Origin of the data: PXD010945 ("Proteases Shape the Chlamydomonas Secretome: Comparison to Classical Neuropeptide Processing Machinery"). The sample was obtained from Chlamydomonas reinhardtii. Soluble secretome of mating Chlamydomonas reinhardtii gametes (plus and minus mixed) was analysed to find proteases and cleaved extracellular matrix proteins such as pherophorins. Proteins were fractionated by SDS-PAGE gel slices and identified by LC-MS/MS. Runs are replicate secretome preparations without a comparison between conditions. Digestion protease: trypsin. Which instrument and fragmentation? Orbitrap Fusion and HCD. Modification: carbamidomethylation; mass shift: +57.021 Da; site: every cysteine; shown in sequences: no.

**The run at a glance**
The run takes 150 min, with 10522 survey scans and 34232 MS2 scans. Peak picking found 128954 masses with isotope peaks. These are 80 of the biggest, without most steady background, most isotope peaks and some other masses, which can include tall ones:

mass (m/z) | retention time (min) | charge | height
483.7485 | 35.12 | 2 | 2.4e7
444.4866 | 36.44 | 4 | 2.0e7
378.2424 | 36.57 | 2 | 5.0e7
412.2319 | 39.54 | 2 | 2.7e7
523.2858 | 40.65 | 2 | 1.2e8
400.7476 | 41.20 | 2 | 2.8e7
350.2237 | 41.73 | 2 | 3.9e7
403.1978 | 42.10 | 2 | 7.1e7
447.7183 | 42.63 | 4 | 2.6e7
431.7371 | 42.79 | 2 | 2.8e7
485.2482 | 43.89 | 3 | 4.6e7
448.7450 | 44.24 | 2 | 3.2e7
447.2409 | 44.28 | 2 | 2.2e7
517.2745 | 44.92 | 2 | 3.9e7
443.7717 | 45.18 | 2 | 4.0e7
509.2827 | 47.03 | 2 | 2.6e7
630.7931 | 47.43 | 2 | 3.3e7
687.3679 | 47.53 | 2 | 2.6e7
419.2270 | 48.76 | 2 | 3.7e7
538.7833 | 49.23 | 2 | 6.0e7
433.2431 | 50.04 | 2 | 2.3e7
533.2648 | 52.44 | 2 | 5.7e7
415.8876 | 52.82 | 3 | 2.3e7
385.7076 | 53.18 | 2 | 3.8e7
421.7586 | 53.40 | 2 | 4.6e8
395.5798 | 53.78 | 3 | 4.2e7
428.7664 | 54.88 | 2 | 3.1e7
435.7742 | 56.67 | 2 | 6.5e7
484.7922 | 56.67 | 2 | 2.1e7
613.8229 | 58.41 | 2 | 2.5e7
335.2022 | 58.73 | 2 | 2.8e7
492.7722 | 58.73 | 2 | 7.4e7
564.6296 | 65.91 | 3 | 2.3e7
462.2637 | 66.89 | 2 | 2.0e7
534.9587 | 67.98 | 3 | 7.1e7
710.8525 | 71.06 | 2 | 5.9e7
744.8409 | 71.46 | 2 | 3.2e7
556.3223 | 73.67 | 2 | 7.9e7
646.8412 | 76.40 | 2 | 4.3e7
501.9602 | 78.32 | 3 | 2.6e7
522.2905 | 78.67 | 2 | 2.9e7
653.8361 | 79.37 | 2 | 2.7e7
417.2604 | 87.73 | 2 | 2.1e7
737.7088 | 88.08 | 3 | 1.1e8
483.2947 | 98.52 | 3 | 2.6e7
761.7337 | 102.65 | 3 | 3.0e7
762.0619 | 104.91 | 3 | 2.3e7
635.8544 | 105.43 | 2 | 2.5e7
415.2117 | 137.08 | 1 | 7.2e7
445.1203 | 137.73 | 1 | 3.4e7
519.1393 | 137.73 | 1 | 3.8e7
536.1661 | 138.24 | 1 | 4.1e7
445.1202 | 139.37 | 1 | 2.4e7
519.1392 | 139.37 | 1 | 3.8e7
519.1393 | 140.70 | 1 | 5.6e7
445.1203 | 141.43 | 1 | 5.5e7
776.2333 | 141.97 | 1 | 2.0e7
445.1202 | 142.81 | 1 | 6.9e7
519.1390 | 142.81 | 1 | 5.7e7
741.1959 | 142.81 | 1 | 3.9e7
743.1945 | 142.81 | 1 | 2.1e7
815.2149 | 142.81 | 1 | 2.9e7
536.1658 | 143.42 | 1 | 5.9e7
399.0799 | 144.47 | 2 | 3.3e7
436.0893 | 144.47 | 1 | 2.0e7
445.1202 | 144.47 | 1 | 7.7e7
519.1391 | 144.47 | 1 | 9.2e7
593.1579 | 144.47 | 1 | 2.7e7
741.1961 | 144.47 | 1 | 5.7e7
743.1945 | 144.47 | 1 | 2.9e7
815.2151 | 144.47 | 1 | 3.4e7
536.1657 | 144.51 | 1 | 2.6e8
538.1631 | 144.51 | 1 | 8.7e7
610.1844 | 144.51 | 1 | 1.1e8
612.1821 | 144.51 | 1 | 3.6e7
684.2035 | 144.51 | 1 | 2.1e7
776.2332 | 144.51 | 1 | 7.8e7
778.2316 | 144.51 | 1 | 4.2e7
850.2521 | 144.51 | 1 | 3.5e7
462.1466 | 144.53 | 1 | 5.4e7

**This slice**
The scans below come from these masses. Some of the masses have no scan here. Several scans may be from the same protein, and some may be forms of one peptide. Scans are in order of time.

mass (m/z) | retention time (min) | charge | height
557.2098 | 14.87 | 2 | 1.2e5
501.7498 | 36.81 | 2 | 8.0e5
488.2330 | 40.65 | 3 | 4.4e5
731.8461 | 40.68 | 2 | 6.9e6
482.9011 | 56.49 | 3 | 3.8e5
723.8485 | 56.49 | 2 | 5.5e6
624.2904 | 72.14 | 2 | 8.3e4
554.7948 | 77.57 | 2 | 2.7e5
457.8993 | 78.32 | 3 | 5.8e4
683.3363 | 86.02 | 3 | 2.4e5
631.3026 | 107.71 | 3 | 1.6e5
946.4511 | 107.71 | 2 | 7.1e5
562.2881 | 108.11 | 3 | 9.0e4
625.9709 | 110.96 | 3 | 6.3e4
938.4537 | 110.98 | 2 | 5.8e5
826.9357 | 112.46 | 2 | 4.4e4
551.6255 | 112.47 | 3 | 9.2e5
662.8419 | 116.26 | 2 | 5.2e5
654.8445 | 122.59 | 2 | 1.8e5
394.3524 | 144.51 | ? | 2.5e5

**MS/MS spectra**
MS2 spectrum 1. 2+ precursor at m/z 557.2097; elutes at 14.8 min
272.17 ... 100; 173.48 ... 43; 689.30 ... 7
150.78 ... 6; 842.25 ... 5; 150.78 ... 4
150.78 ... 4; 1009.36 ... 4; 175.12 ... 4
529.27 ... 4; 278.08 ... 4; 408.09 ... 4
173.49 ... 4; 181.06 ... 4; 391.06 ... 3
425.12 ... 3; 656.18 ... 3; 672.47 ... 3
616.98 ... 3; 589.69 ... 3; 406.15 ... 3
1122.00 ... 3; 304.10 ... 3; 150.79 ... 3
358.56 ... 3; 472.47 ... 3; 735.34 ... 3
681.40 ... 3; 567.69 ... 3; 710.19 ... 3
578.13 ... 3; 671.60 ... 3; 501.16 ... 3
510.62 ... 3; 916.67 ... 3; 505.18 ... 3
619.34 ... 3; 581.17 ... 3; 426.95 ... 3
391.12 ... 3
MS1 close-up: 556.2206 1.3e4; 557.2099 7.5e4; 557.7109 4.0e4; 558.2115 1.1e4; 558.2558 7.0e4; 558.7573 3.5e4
Rank 1: NM(diox)M(ox)CAADPR (confidence 85%)
From: Tubulin beta-1/beta-2 chain (TUBB1, P04690)
Peak assignments: {"y1": 175.12, "y2": 272.17, "y5": 529.27, "y6": 689.30, "b2": 278.08, "b3": 425.12, "b5": 656.18, "b7": 842.25, "b3-NH3": 408.09, "b6-NH3": 710.19}

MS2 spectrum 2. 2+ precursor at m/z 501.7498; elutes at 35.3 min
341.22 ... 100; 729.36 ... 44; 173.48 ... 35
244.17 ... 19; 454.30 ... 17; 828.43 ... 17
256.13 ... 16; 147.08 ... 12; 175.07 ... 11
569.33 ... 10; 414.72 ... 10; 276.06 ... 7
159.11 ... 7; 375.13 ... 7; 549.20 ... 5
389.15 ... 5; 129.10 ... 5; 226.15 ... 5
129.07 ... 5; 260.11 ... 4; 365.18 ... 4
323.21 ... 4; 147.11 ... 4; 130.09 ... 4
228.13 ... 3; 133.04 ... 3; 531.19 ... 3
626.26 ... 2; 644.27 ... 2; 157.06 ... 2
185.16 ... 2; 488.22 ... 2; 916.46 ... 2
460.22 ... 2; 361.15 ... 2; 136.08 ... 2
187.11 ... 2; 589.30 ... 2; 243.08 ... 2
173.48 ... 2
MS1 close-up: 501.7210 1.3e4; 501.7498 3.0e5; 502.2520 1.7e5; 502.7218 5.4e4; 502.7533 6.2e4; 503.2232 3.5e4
Rank 1: SSVCDIPPK (confidence 99%)
From: Tubulin beta-1/beta-2 chain (TUBB1, P04690)
Peak assignments: {"y1": 147.11, "y2": 244.17, "y3": 341.22, "y4": 454.30, "y5": 569.33, "y6": 729.36, "y6++": 365.18, "y7": 828.43, "y7++": 414.72, "b2": 175.07, "b5": 549.20, "y1-H2O": 129.10, "y1-NH3": 130.09, "y2-H2O": 226.15, "y3-H2O": 323.21, "b2-H2O": 157.06, "b3-H2O": 256.13, "b5-H2O": 531.19, "b6-H2O": 644.27, "a2": 147.08, "internal-SV-CO": 159.11, "internal-SV": 187.11, "internal-VC": 260.11, "internal-CD": 276.06, "internal-VCD": 375.13, "internal-CDI": 389.15, "internal-VCDI": 488.22, "imm(C(cam))": 133.04}

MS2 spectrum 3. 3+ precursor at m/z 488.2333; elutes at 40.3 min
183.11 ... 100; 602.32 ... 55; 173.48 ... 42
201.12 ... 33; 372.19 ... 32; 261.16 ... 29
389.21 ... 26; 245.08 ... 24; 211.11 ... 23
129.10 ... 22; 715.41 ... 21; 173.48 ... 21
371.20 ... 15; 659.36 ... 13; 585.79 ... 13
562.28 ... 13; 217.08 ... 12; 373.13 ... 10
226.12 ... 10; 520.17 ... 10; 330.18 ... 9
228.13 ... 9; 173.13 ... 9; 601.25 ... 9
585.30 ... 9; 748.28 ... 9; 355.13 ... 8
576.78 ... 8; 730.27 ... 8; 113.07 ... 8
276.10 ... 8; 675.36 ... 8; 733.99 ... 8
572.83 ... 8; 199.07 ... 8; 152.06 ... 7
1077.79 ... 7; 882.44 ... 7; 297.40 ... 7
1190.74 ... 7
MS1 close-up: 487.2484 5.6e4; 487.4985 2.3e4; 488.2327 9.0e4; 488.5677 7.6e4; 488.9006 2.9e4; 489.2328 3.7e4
Rank 1: EVDEQM(ox)LNVQNK (confidence 90%)
From: Tubulin beta-1/beta-2 chain (TUBB1, P04690)
Peak assignments: {"y2": 261.16, "y3": 389.21, "y5": 602.32, "y6": 715.41, "b5": 601.25, "b6": 748.28, "y1-H2O": 129.10, "y3-H2O": 371.20, "y3-NH3": 372.19, "y5-NH3": 585.30, "b2-H2O": 211.11, "b6-H2O": 730.27, "a2": 201.12, "internal-DEQ-H2O": 355.13, "internal-DEQ": 373.13, "internal-DEQM(ox)": 520.17}

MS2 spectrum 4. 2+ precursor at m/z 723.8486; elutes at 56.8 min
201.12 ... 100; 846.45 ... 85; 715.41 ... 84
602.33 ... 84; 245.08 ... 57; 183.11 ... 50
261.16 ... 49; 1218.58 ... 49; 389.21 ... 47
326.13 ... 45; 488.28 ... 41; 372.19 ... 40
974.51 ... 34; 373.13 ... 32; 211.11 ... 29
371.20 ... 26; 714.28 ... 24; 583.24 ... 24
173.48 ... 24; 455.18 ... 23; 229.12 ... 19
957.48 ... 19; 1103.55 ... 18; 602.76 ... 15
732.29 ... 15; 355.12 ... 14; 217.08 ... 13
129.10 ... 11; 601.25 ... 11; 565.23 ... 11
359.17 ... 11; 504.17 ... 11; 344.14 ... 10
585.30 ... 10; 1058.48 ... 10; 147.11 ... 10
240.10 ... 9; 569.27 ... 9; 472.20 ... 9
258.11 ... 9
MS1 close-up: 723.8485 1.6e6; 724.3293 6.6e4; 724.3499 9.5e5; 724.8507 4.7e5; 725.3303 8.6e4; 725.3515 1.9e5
Against scan 3, this peptide measures about 16.00 Da lighter. Shared peaks include scan 3's b5, y2, y3, y5 and y6. Shifted by that mass: that scan's b6 to 732.29.
Rank 1: EVDEQMLNVQNK (confidence 99%)
From: Tubulin beta-1/beta-2 chain (TUBB1, P04690)
Peak assignments: {"y1": 147.11, "y2": 261.16, "y3": 389.21, "y4": 488.28, "y5": 602.33, "y6": 715.41, "y7": 846.45, "y8": 974.51, "y9": 1103.55, "y10": 1218.58, "b2": 229.12, "b3": 344.14, "b5": 601.25, "b6": 732.29, "b9": 1058.48, "y1-H2O": 129.10, "y3-H2O": 371.20, "y3-NH3": 372.19, "y5-NH3": 585.30, "y8-NH3": 957.48, "b2-H2O": 211.11, "b3-H2O": 326.13, "b4-H2O": 455.18, "b5-H2O": 583.24, "b6-H2O": 714.28, "a2": 201.12, "internal-DE-CO": 217.08, "internal-EQ-H2O": 240.10, "internal-DE": 245.08, "internal-EQ": 258.11, "internal-DEQ-H2O": 355.12, "internal-MLN": 359.17, "internal-DEQ": 373.13, "internal-VDEQ": 472.20, "internal-DEQM": 504.17}

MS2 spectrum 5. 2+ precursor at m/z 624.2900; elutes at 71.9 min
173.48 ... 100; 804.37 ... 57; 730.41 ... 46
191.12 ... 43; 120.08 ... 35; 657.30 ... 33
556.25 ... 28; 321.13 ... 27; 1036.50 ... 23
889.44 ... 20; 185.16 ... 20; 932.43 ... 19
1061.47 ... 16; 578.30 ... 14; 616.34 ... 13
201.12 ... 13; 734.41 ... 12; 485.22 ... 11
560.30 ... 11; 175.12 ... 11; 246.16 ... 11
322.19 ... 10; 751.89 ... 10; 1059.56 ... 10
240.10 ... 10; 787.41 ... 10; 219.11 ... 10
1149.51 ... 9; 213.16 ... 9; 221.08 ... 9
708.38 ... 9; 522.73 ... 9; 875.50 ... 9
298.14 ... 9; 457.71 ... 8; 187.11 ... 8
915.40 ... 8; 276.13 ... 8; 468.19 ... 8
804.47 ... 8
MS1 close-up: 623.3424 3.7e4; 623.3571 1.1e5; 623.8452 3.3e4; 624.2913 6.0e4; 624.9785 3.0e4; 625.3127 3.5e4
Rank 1: VSEQFTAM(diox)FR (confidence 90%)
From: Tubulin beta-1/beta-2 chain (TUBB1, P04690)
Peak assignments: {"y1": 175.12, "y2": 322.19, "y3": 485.22, "y4": 556.25, "y5": 657.30, "y6": 804.37, "y7": 932.43, "y8": 1061.47, "b2": 187.11, "y3-NH3": 468.19, "y7-NH3": 915.40, "y7-H2O++": 457.71, "y8-NH3++": 522.73, "b3-H2O": 298.14, "imm(F)": 120.08}

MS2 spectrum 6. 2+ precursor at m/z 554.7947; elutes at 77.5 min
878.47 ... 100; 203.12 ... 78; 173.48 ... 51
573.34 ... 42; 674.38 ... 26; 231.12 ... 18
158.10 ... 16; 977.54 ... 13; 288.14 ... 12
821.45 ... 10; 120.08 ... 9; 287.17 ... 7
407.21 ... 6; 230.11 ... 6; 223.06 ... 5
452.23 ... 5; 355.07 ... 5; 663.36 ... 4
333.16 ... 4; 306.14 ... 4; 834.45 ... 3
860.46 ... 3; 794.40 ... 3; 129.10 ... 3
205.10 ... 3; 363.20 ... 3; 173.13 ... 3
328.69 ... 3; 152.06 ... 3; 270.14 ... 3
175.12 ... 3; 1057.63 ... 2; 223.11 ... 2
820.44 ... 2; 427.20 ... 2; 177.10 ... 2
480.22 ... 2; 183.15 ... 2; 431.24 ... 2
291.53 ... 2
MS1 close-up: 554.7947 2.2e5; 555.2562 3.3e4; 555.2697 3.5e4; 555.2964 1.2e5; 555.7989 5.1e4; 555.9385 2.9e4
Rank 1: MVGFTPLTSR (confidence 99%)
From: Tubulin beta-1/beta-2 chain (TUBB1, P04690)
Peak assignments: {"y1": 175.12, "y3": 363.20, "y5": 573.34, "y5++": 287.17, "y6": 674.38, "y7": 821.45, "y8": 878.47, "y9": 977.54, "b2": 231.12, "b3": 288.14, "y6-H2O++": 328.69, "y8-H2O": 860.46, "a2": 203.12, "internal-GF-CO": 177.10, "internal-GF": 205.10, "internal-GFT": 306.14, "imm(F)": 120.08}

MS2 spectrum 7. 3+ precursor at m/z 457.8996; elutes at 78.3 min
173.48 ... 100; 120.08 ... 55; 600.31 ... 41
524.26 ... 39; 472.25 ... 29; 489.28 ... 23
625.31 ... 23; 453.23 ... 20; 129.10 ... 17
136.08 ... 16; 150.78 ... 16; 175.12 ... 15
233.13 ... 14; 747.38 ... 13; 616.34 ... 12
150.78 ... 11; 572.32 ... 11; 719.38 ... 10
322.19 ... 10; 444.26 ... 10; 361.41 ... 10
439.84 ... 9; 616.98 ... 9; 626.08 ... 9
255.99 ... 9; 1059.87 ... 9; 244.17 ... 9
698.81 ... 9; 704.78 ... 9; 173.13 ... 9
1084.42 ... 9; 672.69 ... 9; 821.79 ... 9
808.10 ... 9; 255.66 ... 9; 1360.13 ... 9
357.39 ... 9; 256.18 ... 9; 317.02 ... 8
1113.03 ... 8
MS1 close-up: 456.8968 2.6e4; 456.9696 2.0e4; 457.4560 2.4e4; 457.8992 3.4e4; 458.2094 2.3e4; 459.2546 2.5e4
Rank 1: RVSEQFTAMFR (confidence 99%)
From: Tubulin beta-1/beta-2 chain (TUBB1, P04690)
Peak assignments: {"y1": 175.12, "y2": 322.19, "y3": 453.23, "y4": 524.26, "y5": 625.31, "b2": 256.18, "b4": 472.25, "b5": 600.31, "b6": 747.38, "b2-NH3++": 120.08, "a4": 444.26, "a5": 572.32, "a6": 719.38}

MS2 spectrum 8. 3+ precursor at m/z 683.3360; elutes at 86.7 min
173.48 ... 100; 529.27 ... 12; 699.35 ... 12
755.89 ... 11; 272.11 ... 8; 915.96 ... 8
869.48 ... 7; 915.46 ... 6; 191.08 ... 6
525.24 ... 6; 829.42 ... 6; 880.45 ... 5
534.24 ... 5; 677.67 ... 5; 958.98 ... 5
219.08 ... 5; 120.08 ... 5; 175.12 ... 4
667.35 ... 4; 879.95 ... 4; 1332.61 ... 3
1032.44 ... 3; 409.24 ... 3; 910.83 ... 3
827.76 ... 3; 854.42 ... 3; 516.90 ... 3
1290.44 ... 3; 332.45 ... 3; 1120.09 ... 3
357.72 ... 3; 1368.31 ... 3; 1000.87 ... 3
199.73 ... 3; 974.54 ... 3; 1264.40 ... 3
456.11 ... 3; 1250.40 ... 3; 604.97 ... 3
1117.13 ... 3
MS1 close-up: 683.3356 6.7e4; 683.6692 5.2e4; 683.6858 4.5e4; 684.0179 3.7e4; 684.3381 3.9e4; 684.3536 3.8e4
Rank 1: MSATFIGNSTAIQEM(ox)FKR (confidence 90%)
From: Tubulin beta-1/beta-2 chain (TUBB1, P04690)
Peak assignments: {"y1": 175.12, "y6": 854.42, "y12++": 699.35, "y13++": 755.89, "y14++": 829.42, "y15++": 879.95, "y16++": 915.46, "y17++": 958.98, "b2": 219.08, "y8-CH4SO": 974.54, "y12-CH4SO++": 667.35, "b3-H2O": 272.11, "a2": 191.08, "precursor-NH3+++": 677.67, "imm(F)": 120.08, "y15++ iso1": 880.45, "y16++ iso1": 915.96}

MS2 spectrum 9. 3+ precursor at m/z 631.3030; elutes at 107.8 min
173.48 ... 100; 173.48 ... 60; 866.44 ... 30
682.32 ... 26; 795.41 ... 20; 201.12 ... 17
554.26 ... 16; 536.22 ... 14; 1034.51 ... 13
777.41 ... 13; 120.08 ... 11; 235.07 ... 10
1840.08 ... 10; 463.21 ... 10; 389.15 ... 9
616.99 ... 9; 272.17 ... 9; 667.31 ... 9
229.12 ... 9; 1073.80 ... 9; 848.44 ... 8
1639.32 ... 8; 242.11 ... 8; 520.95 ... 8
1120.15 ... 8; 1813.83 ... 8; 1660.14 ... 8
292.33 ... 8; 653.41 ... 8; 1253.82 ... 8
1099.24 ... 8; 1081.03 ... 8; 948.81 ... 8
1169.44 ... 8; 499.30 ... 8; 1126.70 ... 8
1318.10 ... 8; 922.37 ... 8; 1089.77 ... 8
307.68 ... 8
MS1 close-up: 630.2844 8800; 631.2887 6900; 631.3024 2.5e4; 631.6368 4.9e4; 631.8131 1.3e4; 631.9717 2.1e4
Rank 1: M(ox)SATFIGNSTAIQEMFK (confidence 90%)
From: Tubulin beta-1/beta-2 chain (TUBB1, P04690)
Peak assignments: {"y4": 554.26, "y5": 682.32, "y6": 795.41, "y7": 866.44, "b2": 235.07, "b6": 667.31, "b3-CH4SO": 242.11, "b4-H2O": 389.15, "b5-H2O": 536.22, "imm(F)": 120.08}

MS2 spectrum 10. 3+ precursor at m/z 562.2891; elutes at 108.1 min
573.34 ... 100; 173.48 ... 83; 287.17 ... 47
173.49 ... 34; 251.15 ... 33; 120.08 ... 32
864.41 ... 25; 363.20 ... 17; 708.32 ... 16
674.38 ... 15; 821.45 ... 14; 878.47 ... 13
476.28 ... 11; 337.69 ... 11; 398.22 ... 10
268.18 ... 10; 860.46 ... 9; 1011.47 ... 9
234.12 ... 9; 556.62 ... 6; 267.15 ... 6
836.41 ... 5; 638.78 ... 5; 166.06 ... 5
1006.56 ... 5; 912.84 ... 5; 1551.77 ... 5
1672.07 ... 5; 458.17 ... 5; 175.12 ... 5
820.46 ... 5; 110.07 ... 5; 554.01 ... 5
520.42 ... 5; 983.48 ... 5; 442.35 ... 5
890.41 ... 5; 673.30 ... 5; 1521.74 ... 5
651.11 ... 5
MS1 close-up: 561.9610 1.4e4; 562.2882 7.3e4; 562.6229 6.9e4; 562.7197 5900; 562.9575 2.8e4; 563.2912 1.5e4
Compared with scan 6, the neutral mass is about 576.27 Da heavier. Recurring here: scan 6's y1, y3, y5, y5++, y6, y7 and y8. Moved by the same mass: that scan's b3 to 864.41 (b7 here).
Rank 1: LHFFM(diox)VGFTPLTSR (confidence 90%)
From: Tubulin beta-1/beta-2 chain (TUBB1, P04690)
Peak assignments: {"y1": 175.12, "y3": 363.20, "y4": 476.28, "y5": 573.34, "y5++": 287.17, "y6": 674.38, "y6++": 337.69, "y7": 821.45, "y8": 878.47, "b2": 251.15, "b3": 398.22, "b5": 708.32, "b7": 864.41, "b8": 1011.47, "y8-H2O": 860.46, "a7": 836.41, "a8": 983.48, "internal-FFM(diox)": 458.17, "imm(H)": 110.07, "imm(F)": 120.08}

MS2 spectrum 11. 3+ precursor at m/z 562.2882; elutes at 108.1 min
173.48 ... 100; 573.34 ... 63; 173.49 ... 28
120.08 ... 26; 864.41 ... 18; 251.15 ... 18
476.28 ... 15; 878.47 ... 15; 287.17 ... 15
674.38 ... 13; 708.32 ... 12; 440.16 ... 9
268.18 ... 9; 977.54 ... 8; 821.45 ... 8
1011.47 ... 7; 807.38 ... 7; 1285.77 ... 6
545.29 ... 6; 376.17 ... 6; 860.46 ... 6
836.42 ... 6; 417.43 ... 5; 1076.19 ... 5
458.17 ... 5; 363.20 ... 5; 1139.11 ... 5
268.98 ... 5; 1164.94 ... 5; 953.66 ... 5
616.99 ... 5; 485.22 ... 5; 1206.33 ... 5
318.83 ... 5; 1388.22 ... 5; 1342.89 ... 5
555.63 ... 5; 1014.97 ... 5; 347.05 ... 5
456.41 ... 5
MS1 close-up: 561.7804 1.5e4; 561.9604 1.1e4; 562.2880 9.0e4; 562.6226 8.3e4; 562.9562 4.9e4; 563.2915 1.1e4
The same precursor as scan 10 and at about the same time. Recurring here: scan 10's b8, y3, y4, y5, y5++, y6, y7 and y8.
Rank 1: LHFFM(diox)VGFTPLTSR (confidence 90%)
From: Tubulin beta-1/beta-2 chain (TUBB1, P04690)
Peak assignments: {"y3": 363.20, "y4": 476.28, "y5": 573.34, "y5++": 287.17, "y6": 674.38, "y7": 821.45, "y8": 878.47, "y9": 977.54, "b2": 251.15, "b4": 545.29, "b5": 708.32, "b6": 807.38, "b7": 864.41, "b8": 1011.47, "y8-H2O": 860.46, "a7": 836.42, "internal-FFM(diox)": 458.17, "imm(F)": 120.08}

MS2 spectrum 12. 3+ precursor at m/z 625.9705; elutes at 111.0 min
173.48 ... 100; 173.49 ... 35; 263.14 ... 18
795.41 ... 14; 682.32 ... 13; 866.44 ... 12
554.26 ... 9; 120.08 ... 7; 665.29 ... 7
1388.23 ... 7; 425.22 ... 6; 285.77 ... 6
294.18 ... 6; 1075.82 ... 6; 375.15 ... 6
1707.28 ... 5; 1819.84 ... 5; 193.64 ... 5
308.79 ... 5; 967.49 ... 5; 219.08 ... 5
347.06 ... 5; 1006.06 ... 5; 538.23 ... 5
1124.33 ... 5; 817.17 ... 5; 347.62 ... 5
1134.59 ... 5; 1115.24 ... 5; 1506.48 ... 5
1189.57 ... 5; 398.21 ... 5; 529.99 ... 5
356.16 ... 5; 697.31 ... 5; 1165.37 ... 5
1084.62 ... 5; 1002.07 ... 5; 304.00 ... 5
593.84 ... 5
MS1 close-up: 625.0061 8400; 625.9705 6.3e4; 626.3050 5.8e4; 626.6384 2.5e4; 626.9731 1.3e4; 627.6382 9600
Compared with scan 9, the neutral mass is about 16.00 Da lighter. Shared peaks include scan 9's y4, y5, y6 and y7. Moved by the same mass: that scan's b2 to 219.08.
Rank 1: MSATFIGNSTAIQEMFK (confidence 99%)
From: Tubulin beta-1/beta-2 chain (TUBB1, P04690)
Peak assignments: {"y2": 294.18, "y3": 425.22, "y4": 554.26, "y5": 682.32, "y6": 795.41, "y6++": 398.21, "y7": 866.44, "y8": 967.49, "b2": 219.08, "b5": 538.23, "y5-NH3": 665.29, "imm(F)": 120.08}

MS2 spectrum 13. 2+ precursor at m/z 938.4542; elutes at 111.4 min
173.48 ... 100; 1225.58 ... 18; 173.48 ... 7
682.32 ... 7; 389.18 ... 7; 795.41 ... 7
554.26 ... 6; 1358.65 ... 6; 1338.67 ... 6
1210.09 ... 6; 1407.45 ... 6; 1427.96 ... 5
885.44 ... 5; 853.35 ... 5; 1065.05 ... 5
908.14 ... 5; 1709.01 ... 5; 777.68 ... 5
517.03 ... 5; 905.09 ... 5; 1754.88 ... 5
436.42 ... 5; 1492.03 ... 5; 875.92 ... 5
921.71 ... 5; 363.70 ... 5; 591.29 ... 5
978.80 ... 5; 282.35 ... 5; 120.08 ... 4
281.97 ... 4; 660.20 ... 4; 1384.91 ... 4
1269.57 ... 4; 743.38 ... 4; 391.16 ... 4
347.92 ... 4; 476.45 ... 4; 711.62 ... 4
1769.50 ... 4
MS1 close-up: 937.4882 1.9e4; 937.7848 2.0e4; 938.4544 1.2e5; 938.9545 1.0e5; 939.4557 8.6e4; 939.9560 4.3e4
Same neutral mass as scan 12, in a different charge state and at about the same time. The peaks in common include that scan's y4, y5 and y6.
Rank 1: MSATFIGNSTAIQEMFK (confidence 90%)
From: Tubulin beta-1/beta-2 chain (TUBB1, P04690)
Peak assignments: {"y4": 554.26, "y5": 682.32, "y6": 795.41, "y11": 1225.58, "y12": 1338.67, "y13++": 743.38, "b4": 391.16, "imm(F)": 120.08}

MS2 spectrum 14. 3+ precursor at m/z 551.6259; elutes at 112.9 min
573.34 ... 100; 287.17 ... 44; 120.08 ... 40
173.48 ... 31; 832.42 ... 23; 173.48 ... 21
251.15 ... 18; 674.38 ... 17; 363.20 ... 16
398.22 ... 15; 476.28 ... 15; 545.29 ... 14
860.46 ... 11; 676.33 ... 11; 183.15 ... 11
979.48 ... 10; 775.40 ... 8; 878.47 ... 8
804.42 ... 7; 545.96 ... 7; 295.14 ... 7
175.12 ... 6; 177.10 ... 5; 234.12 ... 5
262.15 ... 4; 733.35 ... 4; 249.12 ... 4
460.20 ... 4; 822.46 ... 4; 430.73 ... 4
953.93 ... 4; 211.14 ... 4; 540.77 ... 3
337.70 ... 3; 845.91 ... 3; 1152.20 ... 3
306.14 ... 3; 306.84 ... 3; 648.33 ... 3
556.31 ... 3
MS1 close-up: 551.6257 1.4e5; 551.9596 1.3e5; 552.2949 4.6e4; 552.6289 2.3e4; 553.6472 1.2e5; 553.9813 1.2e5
Against scan 11, this peptide measures about 31.99 Da lighter. Shared peaks include that scan's b2, b4, y3, y4, y5, y5++, y6 and y8. Moved by the same mass: scan 11's b5 to 676.33, b6 to 775.40, b7 to 832.42, b8 to 979.48.
Rank 1: LHFFMVGFTPLTSR (confidence 99%)
From: Tubulin beta-1/beta-2 chain (TUBB1, P04690)
Peak assignments: {"y1": 175.12, "y2": 262.15, "y3": 363.20, "y4": 476.28, "y5": 573.34, "y5++": 287.17, "y6": 674.38, "y6++": 337.70, "y8": 878.47, "b2": 251.15, "b3": 398.22, "b4": 545.29, "b5": 676.33, "b6": 775.40, "b7": 832.42, "b8": 979.48, "b9++": 540.77, "y5-NH3": 556.31, "y7-NH3": 804.42, "y8-H2O": 860.46, "y8-H2O++": 430.73, "a5": 648.33, "internal-PL-CO": 183.15, "internal-PL": 211.14, "internal-FT": 249.12, "internal-FF": 295.14, "internal-GFT": 306.14, "imm(F)": 120.08}

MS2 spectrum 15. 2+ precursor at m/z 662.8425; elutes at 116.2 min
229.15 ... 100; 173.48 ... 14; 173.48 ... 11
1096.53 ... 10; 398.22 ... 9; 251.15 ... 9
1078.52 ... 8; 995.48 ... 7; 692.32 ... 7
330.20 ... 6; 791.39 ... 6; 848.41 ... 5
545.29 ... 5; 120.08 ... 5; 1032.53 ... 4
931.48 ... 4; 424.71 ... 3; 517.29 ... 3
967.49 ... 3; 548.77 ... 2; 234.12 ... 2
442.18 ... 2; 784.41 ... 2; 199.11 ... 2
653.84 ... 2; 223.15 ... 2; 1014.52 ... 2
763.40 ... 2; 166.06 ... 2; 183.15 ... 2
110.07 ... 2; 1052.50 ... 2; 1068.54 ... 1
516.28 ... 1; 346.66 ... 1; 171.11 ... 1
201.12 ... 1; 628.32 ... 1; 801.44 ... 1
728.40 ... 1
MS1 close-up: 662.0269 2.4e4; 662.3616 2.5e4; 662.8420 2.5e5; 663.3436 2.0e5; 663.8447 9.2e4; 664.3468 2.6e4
Against scan 14, the neutral mass is about 328.19 Da lighter. Recurring here: scan 14's b2, b3 and b4.
Rank 1: LHFFM(ox)VGFTPL (confidence 99%)
From: Tubulin beta-1/beta-2 chain (TUBB1, P04690)
Peak assignments: {"y2": 229.15, "y3": 330.20, "b2": 251.15, "b3": 398.22, "b4": 545.29, "b5": 692.32, "b5++": 346.66, "b6": 791.39, "b7": 848.41, "b7++": 424.71, "b8": 995.48, "b9": 1096.53, "b9++": 548.77, "y5-H2O": 516.28, "b5-CH4SO": 628.32, "b7-CH4SO": 784.41, "b8-CH4SO": 931.48, "b9-CH4SO": 1032.53, "b9-H2O": 1078.52, "a2": 223.15, "a4": 517.29, "a6": 763.40, "a8": 967.49, "a9": 1068.54, "precursor-H2O++": 653.84, "internal-TP-CO": 171.11, "internal-TP": 199.11, "internal-FFM(ox)": 442.18, "imm(H)": 110.07, "imm(F)": 120.08}

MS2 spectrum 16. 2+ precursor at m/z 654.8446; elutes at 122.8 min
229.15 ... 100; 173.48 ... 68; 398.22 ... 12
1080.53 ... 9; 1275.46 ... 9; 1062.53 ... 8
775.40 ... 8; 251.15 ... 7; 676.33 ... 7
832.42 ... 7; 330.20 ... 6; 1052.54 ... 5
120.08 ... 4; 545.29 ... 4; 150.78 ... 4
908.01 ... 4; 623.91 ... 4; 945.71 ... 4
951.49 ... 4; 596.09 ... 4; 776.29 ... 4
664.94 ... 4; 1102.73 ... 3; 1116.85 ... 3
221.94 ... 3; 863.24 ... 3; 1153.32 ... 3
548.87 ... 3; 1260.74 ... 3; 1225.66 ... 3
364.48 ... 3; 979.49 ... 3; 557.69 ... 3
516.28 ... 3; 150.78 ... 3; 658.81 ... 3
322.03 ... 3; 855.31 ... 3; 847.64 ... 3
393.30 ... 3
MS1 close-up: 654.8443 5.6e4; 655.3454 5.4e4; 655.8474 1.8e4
Relative to scan 15, the neutral mass is about 16.00 Da lighter. Recurring here: scan 15's b2, b3, b4, y2 and y3. Moved by the same mass: scan 15's b5 to 676.33, b6 to 775.40, b7 to 832.42, b8 to 979.49, b9 to 1080.53.
Rank 1: LHFFMVGFTPL (confidence 99%)
From: Tubulin beta-1/beta-2 chain (TUBB1, P04690)
Peak assignments: {"y2": 229.15, "y3": 330.20, "b2": 251.15, "b3": 398.22, "b4": 545.29, "b5": 676.33, "b6": 775.40, "b7": 832.42, "b8": 979.49, "b9": 1080.53, "y5-H2O": 516.28, "b9-H2O": 1062.53, "a8": 951.49, "a9": 1052.54, "imm(F)": 120.08}

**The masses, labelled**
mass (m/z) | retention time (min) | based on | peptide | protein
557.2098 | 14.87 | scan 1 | NM(diox)M(ox)CAADPR | TUBB1
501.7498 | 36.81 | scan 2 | SSVCDIPPK | TUBB1
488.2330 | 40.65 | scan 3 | EVDEQM(ox)LNVQNK | TUBB1
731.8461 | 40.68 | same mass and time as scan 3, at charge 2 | EVDEQM(ox)LNVQNK | TUBB1
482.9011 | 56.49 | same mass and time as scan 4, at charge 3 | EVDEQMLNVQNK | TUBB1
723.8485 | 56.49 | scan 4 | EVDEQMLNVQNK | TUBB1
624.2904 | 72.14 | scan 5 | VSEQFTAM(diox)FR | TUBB1
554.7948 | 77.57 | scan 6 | MVGFTPLTSR | TUBB1
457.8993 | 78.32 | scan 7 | RVSEQFTAMFR | TUBB1
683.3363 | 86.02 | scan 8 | MSATFIGNSTAIQEM(ox)FKR | TUBB1
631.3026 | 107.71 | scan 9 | M(ox)SATFIGNSTAIQEMFK | TUBB1
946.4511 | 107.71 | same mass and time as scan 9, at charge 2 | M(ox)SATFIGNSTAIQEMFK | TUBB1
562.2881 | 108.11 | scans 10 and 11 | LHFFM(diox)VGFTPLTSR | TUBB1
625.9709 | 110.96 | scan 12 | MSATFIGNSTAIQEMFK | TUBB1
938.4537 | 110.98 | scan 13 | MSATFIGNSTAIQEMFK | TUBB1
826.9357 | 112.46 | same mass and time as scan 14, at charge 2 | LHFFMVGFTPLTSR | TUBB1
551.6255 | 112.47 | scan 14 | LHFFMVGFTPLTSR | TUBB1
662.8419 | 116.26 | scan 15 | LHFFM(ox)VGFTPL | TUBB1
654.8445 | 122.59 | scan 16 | LHFFMVGFTPL | TUBB1
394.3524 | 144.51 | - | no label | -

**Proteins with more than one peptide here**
- Scans 1, 2, 3, 4, 5, 6, 7, 8, 9, 10, 11, 12, 13, 14, 15 and 16: 10 peptides of Tubulin beta-1/beta-2 chain (TUBB1, P04690). These scans cover residues 263-276, 298-306, 325-336, 351-359 and 363-390 of its 443 residues.